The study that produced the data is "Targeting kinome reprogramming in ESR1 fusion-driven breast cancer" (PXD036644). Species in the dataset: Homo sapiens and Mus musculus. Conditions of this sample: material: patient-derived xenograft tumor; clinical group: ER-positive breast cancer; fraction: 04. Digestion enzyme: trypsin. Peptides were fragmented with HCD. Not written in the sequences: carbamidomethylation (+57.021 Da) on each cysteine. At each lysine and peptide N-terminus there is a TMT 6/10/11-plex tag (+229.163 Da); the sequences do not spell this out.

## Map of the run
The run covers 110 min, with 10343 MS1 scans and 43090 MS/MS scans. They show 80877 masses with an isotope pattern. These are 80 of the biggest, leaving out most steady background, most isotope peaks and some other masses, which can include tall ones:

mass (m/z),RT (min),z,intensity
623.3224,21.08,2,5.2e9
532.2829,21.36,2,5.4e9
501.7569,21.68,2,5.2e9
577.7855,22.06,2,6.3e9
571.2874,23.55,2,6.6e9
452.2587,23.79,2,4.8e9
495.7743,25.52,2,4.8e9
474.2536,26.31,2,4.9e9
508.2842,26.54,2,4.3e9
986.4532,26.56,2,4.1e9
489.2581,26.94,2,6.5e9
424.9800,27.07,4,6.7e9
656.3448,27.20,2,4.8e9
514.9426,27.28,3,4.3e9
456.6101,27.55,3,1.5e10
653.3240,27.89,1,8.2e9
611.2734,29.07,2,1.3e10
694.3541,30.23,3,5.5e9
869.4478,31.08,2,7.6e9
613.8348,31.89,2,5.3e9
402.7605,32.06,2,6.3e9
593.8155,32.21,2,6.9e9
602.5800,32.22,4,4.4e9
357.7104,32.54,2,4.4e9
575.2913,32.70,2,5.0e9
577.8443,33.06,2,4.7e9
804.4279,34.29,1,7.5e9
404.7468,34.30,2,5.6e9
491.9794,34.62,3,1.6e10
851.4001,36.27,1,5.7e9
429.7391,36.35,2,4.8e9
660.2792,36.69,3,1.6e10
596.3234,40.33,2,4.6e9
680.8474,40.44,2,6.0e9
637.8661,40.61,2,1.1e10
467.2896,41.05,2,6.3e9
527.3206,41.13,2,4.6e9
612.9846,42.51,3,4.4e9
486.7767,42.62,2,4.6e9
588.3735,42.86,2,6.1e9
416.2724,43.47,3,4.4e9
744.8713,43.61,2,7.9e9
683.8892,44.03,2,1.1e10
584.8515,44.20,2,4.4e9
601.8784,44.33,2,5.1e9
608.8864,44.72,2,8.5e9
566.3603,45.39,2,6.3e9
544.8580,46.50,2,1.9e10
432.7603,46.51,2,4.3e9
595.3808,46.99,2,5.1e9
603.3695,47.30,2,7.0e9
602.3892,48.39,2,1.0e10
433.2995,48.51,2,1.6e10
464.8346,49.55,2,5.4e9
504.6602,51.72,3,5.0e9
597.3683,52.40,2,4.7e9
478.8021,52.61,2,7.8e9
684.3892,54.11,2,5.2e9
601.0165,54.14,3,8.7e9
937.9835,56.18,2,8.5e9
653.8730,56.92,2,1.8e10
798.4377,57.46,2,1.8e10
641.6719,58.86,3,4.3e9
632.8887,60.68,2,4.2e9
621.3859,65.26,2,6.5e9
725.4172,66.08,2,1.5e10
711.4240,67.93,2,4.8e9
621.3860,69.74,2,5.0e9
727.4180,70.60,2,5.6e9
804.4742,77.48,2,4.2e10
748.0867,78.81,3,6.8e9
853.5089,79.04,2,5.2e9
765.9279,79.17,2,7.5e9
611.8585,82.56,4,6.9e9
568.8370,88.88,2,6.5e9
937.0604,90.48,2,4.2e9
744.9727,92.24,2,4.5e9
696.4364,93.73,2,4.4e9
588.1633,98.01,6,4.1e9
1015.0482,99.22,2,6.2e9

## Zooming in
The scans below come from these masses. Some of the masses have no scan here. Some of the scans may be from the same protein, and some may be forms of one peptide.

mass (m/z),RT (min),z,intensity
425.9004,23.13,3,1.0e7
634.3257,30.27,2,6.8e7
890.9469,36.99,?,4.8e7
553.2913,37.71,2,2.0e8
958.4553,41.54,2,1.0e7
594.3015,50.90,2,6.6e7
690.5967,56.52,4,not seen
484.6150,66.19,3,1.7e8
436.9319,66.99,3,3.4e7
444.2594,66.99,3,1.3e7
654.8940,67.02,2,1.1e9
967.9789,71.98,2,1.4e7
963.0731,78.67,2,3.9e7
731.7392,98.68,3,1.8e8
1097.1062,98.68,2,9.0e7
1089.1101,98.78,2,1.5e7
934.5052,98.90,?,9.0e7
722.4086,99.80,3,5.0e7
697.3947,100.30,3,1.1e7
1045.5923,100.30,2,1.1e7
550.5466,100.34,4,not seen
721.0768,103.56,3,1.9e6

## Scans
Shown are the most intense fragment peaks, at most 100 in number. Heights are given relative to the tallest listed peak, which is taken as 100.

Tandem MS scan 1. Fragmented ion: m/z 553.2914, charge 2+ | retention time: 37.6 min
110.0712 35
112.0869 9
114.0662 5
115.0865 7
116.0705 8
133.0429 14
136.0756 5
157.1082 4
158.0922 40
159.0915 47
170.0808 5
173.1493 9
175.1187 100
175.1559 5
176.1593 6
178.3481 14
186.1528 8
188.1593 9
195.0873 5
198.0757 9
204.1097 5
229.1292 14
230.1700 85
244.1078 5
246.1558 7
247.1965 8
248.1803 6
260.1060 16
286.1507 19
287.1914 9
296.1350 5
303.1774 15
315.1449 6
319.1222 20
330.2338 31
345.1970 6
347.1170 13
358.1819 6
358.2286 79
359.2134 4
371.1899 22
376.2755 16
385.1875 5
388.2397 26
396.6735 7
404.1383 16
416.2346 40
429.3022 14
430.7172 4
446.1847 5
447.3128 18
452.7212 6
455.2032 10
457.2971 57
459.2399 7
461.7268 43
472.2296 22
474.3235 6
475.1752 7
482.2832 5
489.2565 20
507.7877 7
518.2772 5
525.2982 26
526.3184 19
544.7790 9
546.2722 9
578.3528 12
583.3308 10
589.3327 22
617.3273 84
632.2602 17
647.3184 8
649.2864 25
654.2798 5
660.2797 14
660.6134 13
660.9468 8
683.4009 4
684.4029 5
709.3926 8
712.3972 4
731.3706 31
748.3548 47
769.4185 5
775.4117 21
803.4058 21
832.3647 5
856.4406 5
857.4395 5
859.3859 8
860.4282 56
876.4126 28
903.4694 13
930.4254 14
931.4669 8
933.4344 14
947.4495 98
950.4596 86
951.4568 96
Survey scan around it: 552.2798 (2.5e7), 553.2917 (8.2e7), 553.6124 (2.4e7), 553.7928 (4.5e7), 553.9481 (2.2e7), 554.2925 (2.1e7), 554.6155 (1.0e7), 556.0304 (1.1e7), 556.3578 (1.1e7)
Peak assignments: imm. R-NH3 at 112.0869, imm. C(cam) at 133.0429, y1-H2O at 157.1082, y1-NH3 at 158.0922, imm. W at 159.0915, y1 at 175.1187, y2-NH3 at 229.1292, tag ion at 230.1700, y2 at 246.1558, y3-NH3 at 286.1507, y3 at 303.1774, internal WGA at 315.1449, a1 at 330.2338, b1 at 358.2286, internal CWG at 404.1383, a2 at 429.3022, internal VCW at 446.1847, b2 at 457.2971, y4-NH3 at 472.2296, internal CWGA at 475.1752, y4 at 489.2565, precursor-NH3^2+ at 544.7790, a3 at 589.3327, b3 at 617.3273, y5-NH3 at 632.2602, y5 at 649.2864, y6 at 748.3548, a4 at 775.4117, b4 at 803.4058, b5 at 860.4282, a6 at 903.4694, b6 at 931.4669
Potential peptides:
1. QVCWGAR, probability 99%

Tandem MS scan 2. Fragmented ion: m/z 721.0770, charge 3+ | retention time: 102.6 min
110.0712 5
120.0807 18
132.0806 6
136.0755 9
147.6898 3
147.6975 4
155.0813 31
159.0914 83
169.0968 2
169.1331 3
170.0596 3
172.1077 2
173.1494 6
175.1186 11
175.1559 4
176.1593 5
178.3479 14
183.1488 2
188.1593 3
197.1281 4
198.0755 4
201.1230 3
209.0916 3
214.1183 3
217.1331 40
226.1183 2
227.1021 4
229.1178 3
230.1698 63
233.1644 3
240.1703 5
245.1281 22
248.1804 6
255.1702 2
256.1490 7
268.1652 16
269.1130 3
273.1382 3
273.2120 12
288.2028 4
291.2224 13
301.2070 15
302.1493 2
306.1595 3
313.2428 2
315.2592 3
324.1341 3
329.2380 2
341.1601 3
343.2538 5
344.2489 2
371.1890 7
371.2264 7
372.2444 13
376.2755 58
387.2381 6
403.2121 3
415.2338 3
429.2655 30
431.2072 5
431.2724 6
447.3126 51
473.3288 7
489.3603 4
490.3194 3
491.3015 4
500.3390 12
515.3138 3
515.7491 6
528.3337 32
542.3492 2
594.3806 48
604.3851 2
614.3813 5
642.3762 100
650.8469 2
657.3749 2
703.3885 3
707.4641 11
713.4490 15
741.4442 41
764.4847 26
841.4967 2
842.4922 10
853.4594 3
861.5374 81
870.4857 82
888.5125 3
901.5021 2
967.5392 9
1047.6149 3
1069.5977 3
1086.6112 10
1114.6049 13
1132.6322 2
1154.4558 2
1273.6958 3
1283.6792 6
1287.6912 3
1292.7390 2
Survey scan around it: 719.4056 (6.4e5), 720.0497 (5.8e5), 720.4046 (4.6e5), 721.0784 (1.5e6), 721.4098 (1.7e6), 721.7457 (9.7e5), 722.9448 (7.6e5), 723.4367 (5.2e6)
Peak assignments: imm. F at 120.0807, internal PG at 155.0813, imm. W at 159.0914, internal VE-CO at 201.1230, internal EP-H2O at 209.0916, internal VN at 214.1183, internal PF-CO at 217.1331, internal EP at 227.1021, internal VE at 229.1178, tag ion at 230.1698, internal PF at 245.1281, internal PGL at 268.1652, a1 at 273.2120, b1 at 301.2070, internal WPG at 341.1601, a2 at 344.2489, b2 at 372.2444, y1 at 376.2755, internal PGLF at 415.2338, b3 at 429.2655, internal PFW at 431.2072, y6^2+ at 431.2724, y2 at 447.3126, a4 at 500.3390, b4 at 528.3337, y3 at 594.3806, a5 at 614.3813, b5 at 642.3762, y4 at 707.4641, a6 at 713.4490, b6 at 741.4442, y5 at 764.4847, a7 at 842.4922, b7-NH3 at 853.4594, y6 at 861.5374, b7 at 870.4857, b8 at 967.5392, y7 at 1047.6149, a9 at 1086.6112, b9 at 1114.6049
Potential peptides:
1. AAGVNVEPFWPGLFAK, probability 99%

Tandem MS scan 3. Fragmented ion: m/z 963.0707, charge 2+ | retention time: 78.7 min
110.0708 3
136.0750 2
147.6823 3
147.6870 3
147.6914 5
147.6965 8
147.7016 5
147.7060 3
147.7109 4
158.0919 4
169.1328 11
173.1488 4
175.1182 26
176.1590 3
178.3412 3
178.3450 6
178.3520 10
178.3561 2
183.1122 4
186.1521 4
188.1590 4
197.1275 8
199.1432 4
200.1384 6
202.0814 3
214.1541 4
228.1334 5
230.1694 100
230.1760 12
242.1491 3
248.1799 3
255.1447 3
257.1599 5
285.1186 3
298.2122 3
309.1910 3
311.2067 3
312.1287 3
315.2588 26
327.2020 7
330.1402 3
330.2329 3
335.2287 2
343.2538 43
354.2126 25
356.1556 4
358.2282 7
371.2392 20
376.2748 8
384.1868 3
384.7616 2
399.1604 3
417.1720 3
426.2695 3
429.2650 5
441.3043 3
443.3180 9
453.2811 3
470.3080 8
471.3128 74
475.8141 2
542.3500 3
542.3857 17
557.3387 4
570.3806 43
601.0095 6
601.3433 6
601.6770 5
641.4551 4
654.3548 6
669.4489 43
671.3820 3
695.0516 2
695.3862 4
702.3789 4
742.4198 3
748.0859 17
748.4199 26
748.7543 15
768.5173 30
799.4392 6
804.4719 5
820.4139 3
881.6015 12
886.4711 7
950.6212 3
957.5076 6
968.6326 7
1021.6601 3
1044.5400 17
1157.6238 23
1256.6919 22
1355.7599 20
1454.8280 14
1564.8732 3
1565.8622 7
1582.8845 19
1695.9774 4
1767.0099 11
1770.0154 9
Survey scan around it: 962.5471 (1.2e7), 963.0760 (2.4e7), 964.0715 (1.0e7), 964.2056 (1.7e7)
Peak assignments: y1-NH3 at 158.0919, internal VP-CO at 169.1328, y1 at 175.1182, internal VP at 197.1275, internal VV at 199.1432, internal QV-CO at 200.1384, internal NS at 202.0814, internal QV at 228.1334, tag ion at 230.1694, y2-NH3 at 257.1599, internal VVV at 298.2122, a1 at 315.2588, internal QVV at 327.2020, internal SGAN at 330.1402, b1 at 343.2538, y3-NH3 at 354.2126, y3 at 371.2392, internal QVVV at 426.2695, a2 at 443.3180, y4-NH3 at 453.2811, y4 at 470.3080, b2 at 471.3128, a3 at 542.3857, y5 at 557.3387, b3 at 570.3806, a4 at 641.4551, y6-NH3 at 654.3548, b4 at 669.4489, y6 at 671.3820, y7 at 742.4198, b5 at 768.5173, y8 at 799.4392, b6 at 881.6015, y9 at 886.4711, b7-H2O at 950.6212, y10 at 957.5076, b7 at 968.6326, b8-H2O at 1021.6601, y11 at 1044.5400, y12 at 1157.6238, y13 at 1256.6919, y14 at 1355.7599, y15 at 1454.8280, y16-H2O at 1564.8732, y16-NH3 at 1565.8622, y16 at 1582.8845
Potential peptides:
1. IQVVVLSASGANSVPVR, probability 99%

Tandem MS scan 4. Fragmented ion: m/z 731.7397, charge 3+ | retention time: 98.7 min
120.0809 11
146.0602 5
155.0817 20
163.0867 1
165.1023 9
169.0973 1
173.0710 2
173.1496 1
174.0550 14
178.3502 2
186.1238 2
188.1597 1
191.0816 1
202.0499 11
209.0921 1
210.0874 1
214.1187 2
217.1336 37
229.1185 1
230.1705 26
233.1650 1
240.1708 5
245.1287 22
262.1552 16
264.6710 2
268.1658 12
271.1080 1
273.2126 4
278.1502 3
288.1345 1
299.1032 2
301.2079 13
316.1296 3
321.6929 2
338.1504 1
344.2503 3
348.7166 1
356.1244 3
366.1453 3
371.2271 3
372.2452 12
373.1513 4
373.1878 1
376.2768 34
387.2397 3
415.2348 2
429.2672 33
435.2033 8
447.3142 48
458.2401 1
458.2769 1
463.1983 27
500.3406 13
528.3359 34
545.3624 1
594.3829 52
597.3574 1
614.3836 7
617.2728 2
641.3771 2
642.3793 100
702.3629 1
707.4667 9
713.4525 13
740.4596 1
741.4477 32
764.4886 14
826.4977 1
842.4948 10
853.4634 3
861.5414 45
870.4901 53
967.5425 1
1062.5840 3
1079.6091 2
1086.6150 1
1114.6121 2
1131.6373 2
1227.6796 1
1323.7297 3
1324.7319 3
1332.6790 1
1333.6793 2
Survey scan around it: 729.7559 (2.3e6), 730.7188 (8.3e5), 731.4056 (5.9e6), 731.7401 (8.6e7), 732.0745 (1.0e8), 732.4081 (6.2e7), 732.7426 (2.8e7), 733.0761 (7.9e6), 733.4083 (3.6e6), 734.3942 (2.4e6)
Compared with scan 2, the neutral mass is about 31.99 Da heavier. Recurring here: scan 2's b8, b9, y1, y2, y3, y4, y5 and y6. Moved by the same mass: scan 2's y7 to 1079.6091.
Peak assignments: imm. F at 120.0809, internal PG at 155.0817, internal VN-CO at 186.1238, internal VN at 214.1187, internal PF-CO at 217.1336, internal VE at 229.1185, tag ion at 230.1705, internal PF at 245.1287, internal PGL at 268.1658, a1 at 273.2126, internal W[Dioxidation]P-CO at 288.1345, b1 at 301.2079, internal W[Dioxidation]P at 316.1296, internal FW[Dioxidation]-CO at 338.1504, a2 at 344.2503, internal FW[Dioxidation] at 366.1453, b2 at 372.2452, internal W[Dioxidation]PG at 373.1513, y1 at 376.2768, internal PGLF at 415.2348, b3 at 429.2672, y2 at 447.3142, internal PFW[Dioxidation] at 463.1983, a4 at 500.3406, b4 at 528.3359, y3 at 594.3829, a5 at 614.3836, internal PFW[Dioxidation]PG at 617.2728, b5 at 642.3793, y4 at 707.4667, a6 at 713.4525, b6 at 741.4477, y5 at 764.4886, a7 at 842.4948, b7-NH3 at 853.4634, y6 at 861.5414, b7 at 870.4901, b8 at 967.5425, y7-NH3 at 1062.5840, y7 at 1079.6091, a9 at 1086.6150, b9 at 1114.6121, y9 at 1323.7297, y9 isotope at 1324.7319, b10 at 1332.6790, b10 isotope at 1333.6793
Potential peptides:
1. AAGVNVEPFW[Dioxidation]PGLFAK, probability 90%

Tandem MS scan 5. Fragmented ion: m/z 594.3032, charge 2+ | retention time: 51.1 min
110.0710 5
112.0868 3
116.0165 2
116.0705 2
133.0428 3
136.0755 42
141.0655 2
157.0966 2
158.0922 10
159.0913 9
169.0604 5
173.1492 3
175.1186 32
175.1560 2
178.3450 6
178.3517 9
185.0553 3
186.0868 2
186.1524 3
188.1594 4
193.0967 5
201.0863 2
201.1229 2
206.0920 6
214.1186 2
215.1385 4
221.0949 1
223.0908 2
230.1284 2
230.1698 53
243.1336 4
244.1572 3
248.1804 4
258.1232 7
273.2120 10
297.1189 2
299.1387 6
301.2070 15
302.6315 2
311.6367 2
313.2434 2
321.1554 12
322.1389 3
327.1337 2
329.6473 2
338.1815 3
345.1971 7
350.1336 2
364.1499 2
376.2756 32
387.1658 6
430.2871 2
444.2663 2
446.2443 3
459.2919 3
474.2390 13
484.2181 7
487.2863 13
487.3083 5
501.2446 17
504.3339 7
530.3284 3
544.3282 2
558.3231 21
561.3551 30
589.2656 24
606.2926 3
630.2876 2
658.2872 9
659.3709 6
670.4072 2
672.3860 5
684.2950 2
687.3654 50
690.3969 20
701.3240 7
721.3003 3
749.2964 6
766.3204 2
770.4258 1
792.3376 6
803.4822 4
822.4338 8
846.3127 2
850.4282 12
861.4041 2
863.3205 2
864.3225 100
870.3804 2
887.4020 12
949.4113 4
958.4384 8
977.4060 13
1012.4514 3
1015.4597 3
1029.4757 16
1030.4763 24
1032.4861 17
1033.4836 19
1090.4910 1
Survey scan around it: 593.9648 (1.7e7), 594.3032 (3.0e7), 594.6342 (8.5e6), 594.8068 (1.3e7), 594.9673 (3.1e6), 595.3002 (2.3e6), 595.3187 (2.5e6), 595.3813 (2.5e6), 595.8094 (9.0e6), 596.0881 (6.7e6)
Peak assignments: imm. R-NH3 at 112.0868, imm. Y at 136.0755, y1-NH3 at 158.0922, imm. W at 159.0913, y1 at 175.1186, tag ion at 230.1698, a1 at 273.2120, b1 at 301.2070, y2-NH3 at 321.1554, y2 at 338.1815, internal AEY at 364.1499, internal WAE at 387.1658, a2 at 459.2919, y3-NH3 at 484.2181, b2 at 487.2863, y3 at 501.2446, a3 at 530.3284, b3 at 558.3231, y4 at 630.2876, a4 at 659.3709, y5-NH3 at 684.2950, b4 at 687.3654, y5 at 701.3240, a5 at 822.4338, b5 at 850.4282, y6-NH3 at 870.3804, y6 at 887.4020
Potential peptides:
1. AWAEYYR, probability 99%

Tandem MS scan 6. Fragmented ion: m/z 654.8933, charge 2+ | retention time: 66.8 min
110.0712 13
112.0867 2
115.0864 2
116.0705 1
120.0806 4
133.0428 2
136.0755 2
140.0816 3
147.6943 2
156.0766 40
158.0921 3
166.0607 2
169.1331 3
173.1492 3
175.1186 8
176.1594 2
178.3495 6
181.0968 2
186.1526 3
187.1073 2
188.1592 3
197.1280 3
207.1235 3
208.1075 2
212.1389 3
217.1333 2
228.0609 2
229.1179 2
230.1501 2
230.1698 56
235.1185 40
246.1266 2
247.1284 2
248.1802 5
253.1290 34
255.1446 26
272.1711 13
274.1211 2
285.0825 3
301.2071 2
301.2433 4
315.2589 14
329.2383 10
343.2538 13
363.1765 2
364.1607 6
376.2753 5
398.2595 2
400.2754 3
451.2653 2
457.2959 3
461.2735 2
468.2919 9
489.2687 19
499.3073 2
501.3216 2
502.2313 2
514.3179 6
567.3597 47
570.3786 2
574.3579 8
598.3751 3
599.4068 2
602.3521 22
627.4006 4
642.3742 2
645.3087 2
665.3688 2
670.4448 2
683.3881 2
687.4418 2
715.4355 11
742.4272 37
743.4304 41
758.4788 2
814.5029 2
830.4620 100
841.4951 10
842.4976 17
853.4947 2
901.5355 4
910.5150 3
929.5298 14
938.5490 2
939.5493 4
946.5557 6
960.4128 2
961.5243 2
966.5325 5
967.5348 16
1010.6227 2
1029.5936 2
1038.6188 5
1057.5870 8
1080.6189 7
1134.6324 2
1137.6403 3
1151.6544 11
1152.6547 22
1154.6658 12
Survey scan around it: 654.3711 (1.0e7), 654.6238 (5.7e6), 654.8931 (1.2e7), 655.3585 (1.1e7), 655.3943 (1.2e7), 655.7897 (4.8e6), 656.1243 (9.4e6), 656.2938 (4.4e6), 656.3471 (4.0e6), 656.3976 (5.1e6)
Peak assignments: imm. R-NH3 at 112.0867, y1-NH3 at 158.0921, y1 at 175.1186, tag ion at 230.1698, y2-NH3 at 255.1446, y2 at 272.1711, a1 at 315.2589, b1 at 343.2538, b2 at 400.2754, y4-NH3 at 451.2653, b3 at 457.2959, y4 at 468.2919, b4 at 514.3179, y5 at 567.3597, a5 at 599.4068, b5 at 627.4006, b6 at 742.4272, b7 at 841.4951, b8 at 938.5490, y10 at 966.5325
Potential peptides:
1. IGGGIDVPVPR, probability 99%

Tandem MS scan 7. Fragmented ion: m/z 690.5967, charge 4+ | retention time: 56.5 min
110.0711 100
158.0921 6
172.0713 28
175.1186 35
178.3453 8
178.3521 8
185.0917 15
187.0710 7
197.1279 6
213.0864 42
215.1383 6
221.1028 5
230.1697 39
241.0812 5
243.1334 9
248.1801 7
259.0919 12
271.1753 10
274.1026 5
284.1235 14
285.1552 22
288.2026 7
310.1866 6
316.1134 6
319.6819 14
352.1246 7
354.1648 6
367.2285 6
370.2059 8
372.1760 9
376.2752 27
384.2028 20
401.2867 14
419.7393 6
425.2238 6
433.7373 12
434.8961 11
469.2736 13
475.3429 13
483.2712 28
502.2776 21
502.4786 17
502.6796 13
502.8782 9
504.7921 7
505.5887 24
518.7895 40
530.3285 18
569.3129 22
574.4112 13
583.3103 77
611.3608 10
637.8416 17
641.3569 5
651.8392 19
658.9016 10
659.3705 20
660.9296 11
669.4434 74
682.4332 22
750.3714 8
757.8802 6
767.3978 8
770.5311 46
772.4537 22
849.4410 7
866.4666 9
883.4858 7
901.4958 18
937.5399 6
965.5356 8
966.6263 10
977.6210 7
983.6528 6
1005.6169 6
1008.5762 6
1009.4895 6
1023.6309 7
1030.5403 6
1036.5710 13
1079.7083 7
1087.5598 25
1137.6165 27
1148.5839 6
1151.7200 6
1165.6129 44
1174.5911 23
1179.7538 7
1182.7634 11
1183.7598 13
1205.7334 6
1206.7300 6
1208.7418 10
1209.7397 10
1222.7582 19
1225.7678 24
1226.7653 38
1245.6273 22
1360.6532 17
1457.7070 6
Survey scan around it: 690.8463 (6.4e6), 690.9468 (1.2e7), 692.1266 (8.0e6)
Peak assignments: imm. H at 110.0711, y1-NH3 at 158.0921, y1 at 175.1186, internal PD-CO at 185.0917, internal DA at 187.0710, internal PD at 213.0864, internal EI-CO at 215.1383, tag ion at 230.1697, internal EE-H2O at 241.0812, internal EI at 243.1334, internal EE at 259.0919, y2-NH3 at 271.1753, internal DAS at 274.1026, internal PDA at 284.1235, y2 at 288.2026, internal GEE at 316.1134, b3^2+ at 319.6819, internal EEI-H2O at 354.1648, b1 at 367.2285, internal EEI at 372.1760, b4^2+ at 384.2028, y3 at 401.2867, b5-NH3^2+ at 425.2238, b5^2+ at 433.7373, b9^3+ at 434.8961, b6^2+ at 483.2712, b11^3+ at 505.5887, b7^2+ at 518.7895, y4 at 530.3285, b8^2+ at 583.3103, y5-H2O at 641.3569, b9^2+ at 651.8392, y5 at 659.3705, b4-NH3 at 750.3714, b11^2+ at 757.8802, b4 at 767.3978, y6 at 772.4537, b5-NH3 at 849.4410, b5 at 866.4666, y7-H2O at 883.4858, y7 at 901.4958, a6 at 937.5399, b6 at 965.5356, a7 at 1008.5762, y8 at 1030.5403, b7 at 1036.5710, y9 at 1087.5598, a8 at 1137.6165, b8-NH3 at 1148.5839, b8 at 1165.6129, y10 at 1174.5911, y11 at 1245.6273, y12 at 1360.6532, y13 at 1457.7070
Potential peptides:
1. HRDEVVAEHPDASGEEIEELLR, probability 99%

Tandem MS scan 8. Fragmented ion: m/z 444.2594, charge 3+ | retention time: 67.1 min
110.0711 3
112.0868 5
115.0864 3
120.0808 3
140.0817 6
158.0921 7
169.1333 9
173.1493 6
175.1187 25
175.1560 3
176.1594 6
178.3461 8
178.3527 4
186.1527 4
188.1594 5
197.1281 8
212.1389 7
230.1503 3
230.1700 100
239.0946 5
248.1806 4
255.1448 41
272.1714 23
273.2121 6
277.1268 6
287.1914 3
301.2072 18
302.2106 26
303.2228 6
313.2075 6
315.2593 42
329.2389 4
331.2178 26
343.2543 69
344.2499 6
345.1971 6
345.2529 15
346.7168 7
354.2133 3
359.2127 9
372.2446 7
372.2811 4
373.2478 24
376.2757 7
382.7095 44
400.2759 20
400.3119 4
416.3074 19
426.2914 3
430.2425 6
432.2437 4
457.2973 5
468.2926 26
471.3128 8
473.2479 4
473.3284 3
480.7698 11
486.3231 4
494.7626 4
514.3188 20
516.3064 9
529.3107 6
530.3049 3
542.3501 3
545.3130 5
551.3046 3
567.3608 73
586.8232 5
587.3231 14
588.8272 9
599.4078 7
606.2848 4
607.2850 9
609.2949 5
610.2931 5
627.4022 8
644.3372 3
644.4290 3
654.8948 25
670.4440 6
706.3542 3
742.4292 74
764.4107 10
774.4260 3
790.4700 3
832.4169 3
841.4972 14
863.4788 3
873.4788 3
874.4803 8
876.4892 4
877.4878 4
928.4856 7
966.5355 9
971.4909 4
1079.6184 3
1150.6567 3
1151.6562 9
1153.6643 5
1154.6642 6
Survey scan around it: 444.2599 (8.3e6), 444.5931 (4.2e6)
Compared with scan 6, this peptide measures about 21.98 Da heavier. Recurring here: that scan's b2, b3, b4, b5, y1, y2, y4 and y5. Moved by the same mass: scan 6's b6 to 764.4107, b7 to 863.4788.
Peak assignments: imm. R-NH3 at 112.0868, y1-NH3 at 158.0921, y1 at 175.1187, tag ion at 230.1700, y2-NH3 at 255.1448, y2 at 272.1714, a1 at 315.2593, b1 at 343.2543, y3-NH3 at 354.2133, a2 at 372.2811, b2 at 400.2759, b3 at 457.2973, y4 at 468.2926, a4 at 486.3231, y10^2+ at 494.7626, b4 at 514.3188, y5 at 567.3608, a5 at 599.4078, b5 at 627.4022, b6 at 764.4107, b7 at 863.4788, y8 at 874.4803, y10-NH3 at 971.4909
Potential peptides:
1. IGGGIDVPVPR and a sodium ion in place of a proton (+21.982 Da), position not fixed by the fragments, probability 90%

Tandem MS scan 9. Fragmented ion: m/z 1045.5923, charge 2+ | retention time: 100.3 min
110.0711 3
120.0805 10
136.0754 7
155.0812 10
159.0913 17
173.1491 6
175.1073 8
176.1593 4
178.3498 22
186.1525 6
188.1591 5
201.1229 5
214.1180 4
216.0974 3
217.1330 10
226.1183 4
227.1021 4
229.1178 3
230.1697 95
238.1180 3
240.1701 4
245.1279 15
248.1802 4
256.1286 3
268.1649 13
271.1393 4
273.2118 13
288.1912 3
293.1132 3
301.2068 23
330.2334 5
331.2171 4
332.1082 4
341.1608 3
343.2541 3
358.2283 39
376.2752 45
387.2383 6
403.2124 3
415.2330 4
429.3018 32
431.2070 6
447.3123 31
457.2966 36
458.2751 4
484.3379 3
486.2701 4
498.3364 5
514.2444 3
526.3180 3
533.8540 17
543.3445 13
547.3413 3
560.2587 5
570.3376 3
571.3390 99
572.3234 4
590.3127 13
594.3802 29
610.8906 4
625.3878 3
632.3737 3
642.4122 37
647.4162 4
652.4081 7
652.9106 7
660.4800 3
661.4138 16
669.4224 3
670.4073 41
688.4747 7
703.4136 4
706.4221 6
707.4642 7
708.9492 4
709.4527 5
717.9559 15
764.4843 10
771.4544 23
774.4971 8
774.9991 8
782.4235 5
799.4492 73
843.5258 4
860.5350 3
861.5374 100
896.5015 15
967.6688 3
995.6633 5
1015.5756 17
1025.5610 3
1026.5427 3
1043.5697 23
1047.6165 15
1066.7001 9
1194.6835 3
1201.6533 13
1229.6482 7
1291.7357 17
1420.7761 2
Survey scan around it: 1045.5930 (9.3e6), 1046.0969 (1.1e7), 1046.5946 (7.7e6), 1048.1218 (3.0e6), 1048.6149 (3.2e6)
Compared with scan 2, this peptide measures about 71.04 Da lighter. Shared peaks include that scan's b1, y1, y2, y3, y4, y5, y6 and y7. Shifted by that mass: that scan's b3 to 358.2283 (b2 here), b4 to 457.2966 (b3 here), b5 to 571.3390 (b4 here), b6 to 670.4073 (b5 here), b7 to 799.4492 (b6 here).
Peak assignments: imm. F at 120.0805, internal PG at 155.0812, imm. W at 159.0913, internal VE-CO at 201.1229, internal VN at 214.1180, internal PF-CO at 217.1330, internal EP at 227.1021, internal VE at 229.1178, tag ion at 230.1697, internal PF at 245.1279, internal PGL at 268.1649, internal GVN at 271.1393, a1 at 273.2118, b1 at 301.2068, a2 at 330.2334, internal WPG at 341.1608, b2 at 358.2283, y1 at 376.2752, internal PGLF at 415.2330, a3 at 429.3018, internal PFW at 431.2070, y2 at 447.3123, b3 at 457.2966, internal PGLFA at 486.2701, a4 at 543.3445, b4 at 571.3390, y3 at 594.3802, a5 at 642.4122, b5 at 670.4073, y4 at 707.4642, y5 at 764.4843, a6 at 771.4544, b6-NH3 at 782.4235, b6 at 799.4492, y6 at 861.5374, b7 at 896.5015, a8 at 1015.5756, b8-H2O at 1025.5610, b8-NH3 at 1026.5427, b8 at 1043.5697, y7 at 1047.6165, y8 at 1194.6835, a9 at 1201.6533, b9 at 1229.6482, y9 at 1291.7357, y10 at 1420.7761
Potential peptides:
1. AGVNVEPFWPGLFAK, probability 99%

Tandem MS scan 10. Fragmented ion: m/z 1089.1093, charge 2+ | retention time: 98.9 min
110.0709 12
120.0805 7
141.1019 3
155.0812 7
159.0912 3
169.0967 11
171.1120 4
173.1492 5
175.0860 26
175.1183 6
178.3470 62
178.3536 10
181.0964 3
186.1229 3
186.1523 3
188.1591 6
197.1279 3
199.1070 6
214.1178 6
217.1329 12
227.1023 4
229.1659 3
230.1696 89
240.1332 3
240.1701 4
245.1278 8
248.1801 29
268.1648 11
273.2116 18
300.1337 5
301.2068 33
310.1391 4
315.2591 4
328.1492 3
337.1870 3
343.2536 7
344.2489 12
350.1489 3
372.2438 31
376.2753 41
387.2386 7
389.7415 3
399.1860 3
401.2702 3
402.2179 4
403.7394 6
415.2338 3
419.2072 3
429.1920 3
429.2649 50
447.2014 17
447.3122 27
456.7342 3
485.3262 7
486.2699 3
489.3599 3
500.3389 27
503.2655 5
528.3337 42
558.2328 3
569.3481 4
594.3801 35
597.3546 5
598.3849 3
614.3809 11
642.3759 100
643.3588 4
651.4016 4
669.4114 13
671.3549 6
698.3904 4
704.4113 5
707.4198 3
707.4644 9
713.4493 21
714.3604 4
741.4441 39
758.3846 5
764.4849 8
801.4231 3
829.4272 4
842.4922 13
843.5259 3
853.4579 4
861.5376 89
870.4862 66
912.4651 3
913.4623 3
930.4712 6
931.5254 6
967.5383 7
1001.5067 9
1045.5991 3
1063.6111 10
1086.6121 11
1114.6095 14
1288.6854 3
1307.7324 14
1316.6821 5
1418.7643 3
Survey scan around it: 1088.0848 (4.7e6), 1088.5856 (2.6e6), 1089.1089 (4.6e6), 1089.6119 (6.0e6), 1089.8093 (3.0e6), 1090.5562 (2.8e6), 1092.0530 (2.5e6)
Against scan 2, the neutral mass is about 15.99 Da heavier. The peaks in common include scan 2's b8, b9, y1, y2, y3, y4, y5 and y6. Moved by the same mass: scan 2's y7 to 1063.6111.
Peak assignments: imm. F at 120.0805, internal PG at 155.0812, imm. W at 159.0912, internal GL at 171.1120, internal VN-CO at 186.1229, internal EP-CO at 199.1070, internal VN at 214.1178, internal PF-CO at 217.1329, internal EP at 227.1023, tag ion at 230.1696, internal PF at 245.1278, internal PGL at 268.1648, a1 at 273.2116, internal W[Oxidation]P at 300.1337, b1 at 301.2068, a2 at 344.2489, internal FW[Oxidation] at 350.1489, b2 at 372.2438, y1 at 376.2753, a3 at 401.2702, internal PGLF at 415.2338, b3 at 429.2649, internal PFW[Oxidation] at 447.2014, y2 at 447.3122, internal PGLFA at 486.2699, a4 at 500.3389, b4 at 528.3337, y3 at 594.3801, a5 at 614.3809, b5 at 642.3759, y4 at 707.4644, a6 at 713.4493, internal PFW[Oxidation]PGL at 714.3604, b6 at 741.4441, y5 at 764.4849, a7 at 842.4922, b7-NH3 at 853.4579, y6 at 861.5376, b7 at 870.4862, b8 at 967.5383, y7 at 1063.6111, a9 at 1086.6121, b9 at 1114.6095, a10 at 1288.6854, y9 at 1307.7324, b10 at 1316.6821, y10-H2O at 1418.7643
Potential peptides:
1. AAGVNVEPFW[Oxidation]PGLFAK, probability 90%

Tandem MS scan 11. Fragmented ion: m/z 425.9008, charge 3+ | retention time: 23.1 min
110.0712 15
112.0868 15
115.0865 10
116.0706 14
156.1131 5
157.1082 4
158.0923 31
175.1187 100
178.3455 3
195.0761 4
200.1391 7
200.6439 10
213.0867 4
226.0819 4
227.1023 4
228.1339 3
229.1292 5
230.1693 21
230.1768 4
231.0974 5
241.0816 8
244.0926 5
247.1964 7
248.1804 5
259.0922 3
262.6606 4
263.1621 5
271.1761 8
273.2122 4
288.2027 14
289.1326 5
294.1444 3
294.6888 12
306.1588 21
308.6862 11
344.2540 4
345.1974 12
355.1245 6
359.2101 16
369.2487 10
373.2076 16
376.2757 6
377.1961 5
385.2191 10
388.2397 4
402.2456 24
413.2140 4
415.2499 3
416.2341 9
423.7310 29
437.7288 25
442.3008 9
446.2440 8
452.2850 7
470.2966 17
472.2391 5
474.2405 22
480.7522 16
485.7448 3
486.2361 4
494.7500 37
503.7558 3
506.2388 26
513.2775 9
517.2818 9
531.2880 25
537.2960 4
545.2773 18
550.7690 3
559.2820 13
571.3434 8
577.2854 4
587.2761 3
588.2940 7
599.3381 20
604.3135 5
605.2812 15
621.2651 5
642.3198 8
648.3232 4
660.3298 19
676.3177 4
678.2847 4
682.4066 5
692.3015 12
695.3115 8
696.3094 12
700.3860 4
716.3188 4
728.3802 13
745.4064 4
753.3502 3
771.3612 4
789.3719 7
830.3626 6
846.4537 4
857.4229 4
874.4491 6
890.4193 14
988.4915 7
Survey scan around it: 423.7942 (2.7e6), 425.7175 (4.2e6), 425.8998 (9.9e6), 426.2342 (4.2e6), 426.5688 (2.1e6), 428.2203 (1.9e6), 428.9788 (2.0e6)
Peak assignments: imm. R-NH3 at 112.0868, y1-H2O at 157.1082, y1-NH3 at 158.0923, y1 at 175.1187, internal NL-CO at 200.1391, internal TE-H2O at 213.0867, internal EN-H2O at 226.0819, internal NL at 228.1339, tag ion at 230.1693, internal TE at 231.0974, internal EE-H2O at 241.0816, internal EN at 244.0926, internal EE at 259.0922, y2-NH3 at 271.1761, y2 at 288.2027, b3^2+ at 308.6862, b4^2+ at 373.2076, y3-NH3 at 385.2191, y3 at 402.2456, b5^2+ at 437.7288, b2-NH3 at 470.2966, b6-H2O^2+ at 485.7448, b6-NH3^2+ at 486.2361, b6^2+ at 494.7500, y4-H2O at 513.2775, y4 at 531.2880, b3-NH3 at 599.3381, y5-H2O at 642.3198, y5 at 660.3298, b4-NH3 at 728.3802, b4 at 745.4064, y6-H2O at 771.3612, y6 at 789.3719, a5 at 846.4537, b5-NH3 at 857.4229, b5 at 874.4491, y7 at 890.4193, b6 at 988.4915
Potential peptides:
1. RTEEENLR, probability 99%

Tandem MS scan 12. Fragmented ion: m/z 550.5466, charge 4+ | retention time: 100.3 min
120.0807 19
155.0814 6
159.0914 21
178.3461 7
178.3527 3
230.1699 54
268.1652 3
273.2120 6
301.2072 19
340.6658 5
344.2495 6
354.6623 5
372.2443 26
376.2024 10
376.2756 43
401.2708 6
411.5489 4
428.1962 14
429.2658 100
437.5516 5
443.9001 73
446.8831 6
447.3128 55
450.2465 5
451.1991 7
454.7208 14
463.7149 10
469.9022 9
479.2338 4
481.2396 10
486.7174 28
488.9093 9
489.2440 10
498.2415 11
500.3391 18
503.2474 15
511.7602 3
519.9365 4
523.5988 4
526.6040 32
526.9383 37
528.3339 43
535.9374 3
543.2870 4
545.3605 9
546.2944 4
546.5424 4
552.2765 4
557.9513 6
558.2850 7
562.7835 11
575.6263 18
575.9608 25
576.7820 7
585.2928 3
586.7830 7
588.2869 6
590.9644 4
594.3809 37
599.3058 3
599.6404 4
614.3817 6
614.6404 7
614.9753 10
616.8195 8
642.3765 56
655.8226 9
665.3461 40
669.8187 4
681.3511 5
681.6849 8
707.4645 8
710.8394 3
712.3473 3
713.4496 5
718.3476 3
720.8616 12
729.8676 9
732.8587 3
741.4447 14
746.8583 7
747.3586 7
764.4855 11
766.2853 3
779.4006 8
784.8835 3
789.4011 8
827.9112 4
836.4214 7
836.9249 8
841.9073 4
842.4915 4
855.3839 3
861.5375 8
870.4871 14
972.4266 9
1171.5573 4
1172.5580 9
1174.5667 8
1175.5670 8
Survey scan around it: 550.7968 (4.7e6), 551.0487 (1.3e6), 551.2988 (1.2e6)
Peak assignments: none made
Potential peptides: no reliable match

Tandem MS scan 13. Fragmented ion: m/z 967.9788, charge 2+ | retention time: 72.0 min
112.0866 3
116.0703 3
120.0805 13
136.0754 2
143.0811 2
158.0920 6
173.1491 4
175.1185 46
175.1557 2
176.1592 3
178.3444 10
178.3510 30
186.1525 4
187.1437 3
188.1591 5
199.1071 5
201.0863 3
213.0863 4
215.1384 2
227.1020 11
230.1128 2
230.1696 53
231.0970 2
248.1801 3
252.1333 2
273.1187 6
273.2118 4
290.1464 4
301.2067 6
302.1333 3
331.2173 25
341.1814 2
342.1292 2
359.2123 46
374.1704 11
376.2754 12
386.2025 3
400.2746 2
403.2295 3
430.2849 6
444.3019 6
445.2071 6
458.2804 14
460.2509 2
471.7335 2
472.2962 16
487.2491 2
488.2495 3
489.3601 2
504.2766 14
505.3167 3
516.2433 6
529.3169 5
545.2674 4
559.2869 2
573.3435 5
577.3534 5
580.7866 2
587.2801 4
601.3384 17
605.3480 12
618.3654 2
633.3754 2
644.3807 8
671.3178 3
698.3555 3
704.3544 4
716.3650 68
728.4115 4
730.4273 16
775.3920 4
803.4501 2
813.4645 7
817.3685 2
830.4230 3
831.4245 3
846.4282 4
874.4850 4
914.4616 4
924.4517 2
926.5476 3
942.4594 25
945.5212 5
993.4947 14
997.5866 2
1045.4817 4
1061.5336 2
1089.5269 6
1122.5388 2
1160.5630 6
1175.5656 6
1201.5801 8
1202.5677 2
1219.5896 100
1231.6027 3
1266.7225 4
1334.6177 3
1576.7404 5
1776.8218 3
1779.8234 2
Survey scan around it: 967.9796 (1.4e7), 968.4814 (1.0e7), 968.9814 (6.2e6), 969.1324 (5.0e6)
Peak assignments: imm. R-NH3 at 112.0866, imm. F at 120.0805, internal AA at 143.0811, y1-NH3 at 158.0920, y1 at 175.1185, internal TL-CO at 187.1437, internal PE-CO at 199.1071, internal AE at 201.0863, internal DP at 213.0863, internal TL at 215.1384, internal PE at 227.1020, tag ion at 230.1696, internal ET at 231.0970, y2-NH3 at 273.1187, y2 at 290.1464, internal AET at 302.1333, a1 at 331.2173, internal EDP at 342.1292, b1 at 359.2123, internal PEF at 374.1704, y3-NH3 at 386.2025, y3 at 403.2295, a2 at 444.3019, internal PEFA at 445.2071, b2 at 472.2962, y4-NH3 at 487.2491, y9-H2O^2+ at 488.2495, y4 at 504.2766, internal PEFAA at 516.2433, a3 at 573.3435, internal PEFAAA at 587.2801, b3 at 601.3384, b4-H2O at 698.3555, y6 at 704.3544, b4 at 716.3650, y7 at 775.3920, y8 at 846.4282, a6 at 914.4616, b6-H2O at 924.4517, b6 at 942.4594, y9 at 993.4947, a7 at 1061.5336, b7 at 1089.5269, y10 at 1122.5388, b8 at 1160.5630, y11-H2O at 1201.5801, y11-NH3 at 1202.5677, y11 at 1219.5896, b9 at 1231.6027, y12 at 1334.6177, y14 at 1576.7404
Potential peptides:
1. ELEDPEFAAAETLDR, probability 99%

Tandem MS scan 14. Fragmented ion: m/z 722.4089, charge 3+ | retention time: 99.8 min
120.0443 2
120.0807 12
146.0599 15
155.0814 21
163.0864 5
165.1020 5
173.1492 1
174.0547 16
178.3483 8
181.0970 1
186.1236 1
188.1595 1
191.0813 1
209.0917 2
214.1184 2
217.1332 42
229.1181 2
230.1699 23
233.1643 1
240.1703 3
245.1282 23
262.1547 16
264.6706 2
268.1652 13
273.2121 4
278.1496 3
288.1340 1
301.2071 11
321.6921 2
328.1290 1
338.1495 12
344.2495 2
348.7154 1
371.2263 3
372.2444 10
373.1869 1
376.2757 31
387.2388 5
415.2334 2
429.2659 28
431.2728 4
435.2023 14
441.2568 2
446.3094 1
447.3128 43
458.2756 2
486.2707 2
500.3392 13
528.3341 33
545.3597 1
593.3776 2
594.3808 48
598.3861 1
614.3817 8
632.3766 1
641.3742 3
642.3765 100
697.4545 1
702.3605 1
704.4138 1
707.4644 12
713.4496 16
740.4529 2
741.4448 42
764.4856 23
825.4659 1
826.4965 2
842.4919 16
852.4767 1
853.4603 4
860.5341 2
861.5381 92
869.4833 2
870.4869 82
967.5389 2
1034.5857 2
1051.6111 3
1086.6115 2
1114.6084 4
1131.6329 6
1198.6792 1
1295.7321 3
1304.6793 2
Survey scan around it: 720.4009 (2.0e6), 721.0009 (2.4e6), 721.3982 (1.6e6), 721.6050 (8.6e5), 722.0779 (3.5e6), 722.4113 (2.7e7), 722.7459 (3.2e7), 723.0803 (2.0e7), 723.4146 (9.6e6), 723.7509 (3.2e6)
Compared with scan 2, the neutral mass is about 4.00 Da heavier. The peaks in common include scan 2's b9, y1, y2, y3, y4, y5, y6 and y6^2+. Moved by the same mass: scan 2's y7 to 1051.6111.
Peak assignments: imm. F at 120.0807, internal PG at 155.0814, internal VN-CO at 186.1236, internal VN at 214.1184, internal PF-CO at 217.1332, internal VE at 229.1181, tag ion at 230.1699, internal PF at 245.1282, internal PGL at 268.1652, a1 at 273.2121, internal W[Trp->Kynurenin]P at 288.1340, b1 at 301.2071, internal FW[Trp->Kynurenin] at 338.1495, a2 at 344.2495, b2 at 372.2444, y1 at 376.2757, internal PGLF at 415.2334, b3 at 429.2659, y6^2+ at 431.2728, internal PFW[Trp->Kynurenin] at 435.2023, y2 at 447.3128, internal PGLFA at 486.2707, a4 at 500.3392, b4 at 528.3341, y3 at 594.3808, a5 at 614.3817, b5 at 642.3765, internal PFW[Trp->Kynurenin]PGL at 702.3605, y4 at 707.4644, a6 at 713.4496, b6 at 741.4448, y5 at 764.4856, a7 at 842.4919, b7-H2O at 852.4767, b7-NH3 at 853.4603, y6 at 861.5381, b7 at 870.4869, b8 at 967.5389, y7-NH3 at 1034.5857, y7 at 1051.6111, a9 at 1086.6115, b9 at 1114.6084, y8 at 1198.6792, y9 at 1295.7321, b10 at 1304.6793
Potential peptides:
1. AAGVNVEPFW[Trp->Kynurenin]PGLFAK, probability 90%

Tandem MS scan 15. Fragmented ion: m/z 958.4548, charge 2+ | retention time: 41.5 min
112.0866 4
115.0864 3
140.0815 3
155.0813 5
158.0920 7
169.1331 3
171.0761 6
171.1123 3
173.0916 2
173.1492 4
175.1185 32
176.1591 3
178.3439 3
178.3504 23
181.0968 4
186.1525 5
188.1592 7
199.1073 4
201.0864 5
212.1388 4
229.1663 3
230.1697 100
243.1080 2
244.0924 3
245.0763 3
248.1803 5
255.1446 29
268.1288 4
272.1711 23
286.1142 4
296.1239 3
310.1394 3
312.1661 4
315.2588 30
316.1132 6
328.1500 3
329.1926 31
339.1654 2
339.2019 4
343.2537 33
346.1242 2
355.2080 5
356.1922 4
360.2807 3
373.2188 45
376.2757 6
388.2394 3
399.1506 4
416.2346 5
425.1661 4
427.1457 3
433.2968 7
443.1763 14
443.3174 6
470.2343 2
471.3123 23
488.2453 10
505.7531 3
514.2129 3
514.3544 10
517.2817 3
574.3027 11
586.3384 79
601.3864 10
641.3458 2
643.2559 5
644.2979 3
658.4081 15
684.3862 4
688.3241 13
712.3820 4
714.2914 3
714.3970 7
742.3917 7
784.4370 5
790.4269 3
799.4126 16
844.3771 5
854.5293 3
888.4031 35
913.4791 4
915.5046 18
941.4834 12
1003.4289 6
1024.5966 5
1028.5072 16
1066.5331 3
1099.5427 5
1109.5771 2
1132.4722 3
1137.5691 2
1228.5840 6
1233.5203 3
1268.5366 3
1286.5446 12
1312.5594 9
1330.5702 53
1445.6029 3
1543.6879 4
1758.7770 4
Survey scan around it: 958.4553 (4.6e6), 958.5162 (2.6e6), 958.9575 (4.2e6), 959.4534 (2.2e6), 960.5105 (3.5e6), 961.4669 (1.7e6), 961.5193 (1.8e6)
Peak assignments: imm. R-NH3 at 112.0866, y1-NH3 at 158.0920, internal PT-CO at 171.1123, internal AE-CO at 173.0916, y1 at 175.1185, internal PT-H2O at 181.0968, internal PT at 199.1073, internal AE at 201.0864, tag ion at 230.1697, internal QD at 244.0924, internal ED at 245.0763, y2-NH3 at 255.1446, y2 at 272.1711, internal PTE-H2O at 310.1394, a1 at 315.2588, internal EDA at 316.1132, internal PTE at 328.1500, b1 at 343.2537, internal TED at 346.1242, y3-H2O at 355.2080, y3-NH3 at 356.1922, y3 at 373.2188, internal DPTE at 443.1763, a2 at 443.3174, y4-H2O at 470.2343, b2 at 471.3123, y4 at 488.2453, internal PTEDA at 514.2129, b3 at 586.3384, internal PTEDAE at 643.2559, y6 at 688.3241, y13-H2O^2+ at 714.2914, b5 at 784.4370, y8 at 888.4031, b6 at 913.4791, y9 at 1003.4289, b7 at 1028.5072, b8 at 1099.5427, y10 at 1132.4722, b9 at 1228.5840, y11 at 1233.5203, y12-H2O at 1312.5594, y12 at 1330.5702, y13 at 1445.6029, b12 at 1543.6879
Potential peptides:
1. IQDPTEDAEAEDTPR, probability 99%

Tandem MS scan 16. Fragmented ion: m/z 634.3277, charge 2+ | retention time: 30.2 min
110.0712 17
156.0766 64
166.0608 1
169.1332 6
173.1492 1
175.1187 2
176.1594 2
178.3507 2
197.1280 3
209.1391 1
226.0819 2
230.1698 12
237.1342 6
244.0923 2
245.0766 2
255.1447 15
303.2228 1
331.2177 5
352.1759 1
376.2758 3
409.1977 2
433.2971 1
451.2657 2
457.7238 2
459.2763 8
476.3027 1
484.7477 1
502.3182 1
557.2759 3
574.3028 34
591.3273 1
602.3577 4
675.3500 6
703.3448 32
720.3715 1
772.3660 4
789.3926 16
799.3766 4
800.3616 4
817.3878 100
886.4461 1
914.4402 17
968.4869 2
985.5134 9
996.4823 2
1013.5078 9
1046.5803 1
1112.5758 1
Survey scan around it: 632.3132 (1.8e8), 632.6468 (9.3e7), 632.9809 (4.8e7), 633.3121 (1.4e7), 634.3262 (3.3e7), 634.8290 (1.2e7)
Peak assignments: imm. H at 110.0712, y1 at 156.0766, internal PV-CO at 169.1332, internal PV at 197.1280, tag ion at 230.1698, y2-H2O at 237.1342, internal QD at 244.0923, internal DE at 245.0766, y2 at 255.1447, a1 at 303.2228, b1 at 331.2177, y4 at 451.2657, b2 at 459.2763, b3-NH3 at 557.2759, b3 at 574.3028, a4 at 675.3500, b4 at 703.3448, a5 at 789.3926, b5-H2O at 799.3766, b5-NH3 at 800.3616, b5 at 817.3878, a6 at 886.4461, b6 at 914.4402, a7 at 985.5134, b7-NH3 at 996.4823, b7 at 1013.5078, b8 at 1112.5758
Potential peptides:
1. TQDENPVVH, probability 99%

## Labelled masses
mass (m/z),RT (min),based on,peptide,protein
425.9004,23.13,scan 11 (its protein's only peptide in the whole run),RTEEENLR,TP53 (rests on one peptide)
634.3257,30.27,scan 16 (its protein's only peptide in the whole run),TQDENPVVH,MBP (rests on one peptide)
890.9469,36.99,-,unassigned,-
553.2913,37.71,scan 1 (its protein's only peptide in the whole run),QVCWGAR,COA6 (rests on one peptide)
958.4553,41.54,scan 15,IQDPTEDAEAEDTPR,NSD2
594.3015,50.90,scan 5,AWAEYYR,KHSRP (or a close relative)
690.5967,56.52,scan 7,HRDEVVAEHPDASGEEIEELLR,NSD2
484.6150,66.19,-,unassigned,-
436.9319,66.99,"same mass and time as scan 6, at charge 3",IGGGIDVPVPR,KHSRP
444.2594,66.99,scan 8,IGGGIDVPVPR + a sodium ion in place of a proton (+21.982 Da) (site open),KHSRP
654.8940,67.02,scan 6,IGGGIDVPVPR,KHSRP
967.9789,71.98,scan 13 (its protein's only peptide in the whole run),ELEDPEFAAAETLDR,Spats2 (rests on one peptide)
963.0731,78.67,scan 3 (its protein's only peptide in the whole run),IQVVVLSASGANSVPVR,Hspg2 (rests on one peptide)
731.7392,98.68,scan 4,AAGVNVEPFW[Dioxidation]PGLFAK,RPLP1
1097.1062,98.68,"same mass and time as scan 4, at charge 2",AAGVNVEPFW[Dioxidation]PGLFAK,RPLP1
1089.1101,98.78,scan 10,AAGVNVEPFW[Oxidation]PGLFAK,RPLP1
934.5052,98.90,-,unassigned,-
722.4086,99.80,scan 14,AAGVNVEPFW[Trp->Kynurenin]PGLFAK,RPLP1
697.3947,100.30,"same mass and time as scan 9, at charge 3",AGVNVEPFWPGLFAK,RPLP1
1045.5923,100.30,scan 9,AGVNVEPFWPGLFAK,RPLP1
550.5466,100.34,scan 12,unassigned,-
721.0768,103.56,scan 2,AAGVNVEPFWPGLFAK,RPLP1

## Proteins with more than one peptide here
- Scans 2, 4, 9, 10 and 14: 2 peptides of Large ribosomal subunit protein P1 (RPLP1, P05386, Homo sapiens). These scans cover residues 34-49 of its 114 residues.
- Scans 5, 6 and 8: 2 peptides of Far upstream element-binding protein 2 (KHSRP, Q92945, Homo sapiens). These scans cover residues 321-331 and 677-683 of its 711 residues. 1 of the peptides could also come from a close relative.
- Scans 7 and 15: 2 peptides of Histone-lysine N-methyltransferase NSD2 (NSD2, O96028, Homo sapiens). These scans cover residues 467-488 and 532-546 of its 1365 residues.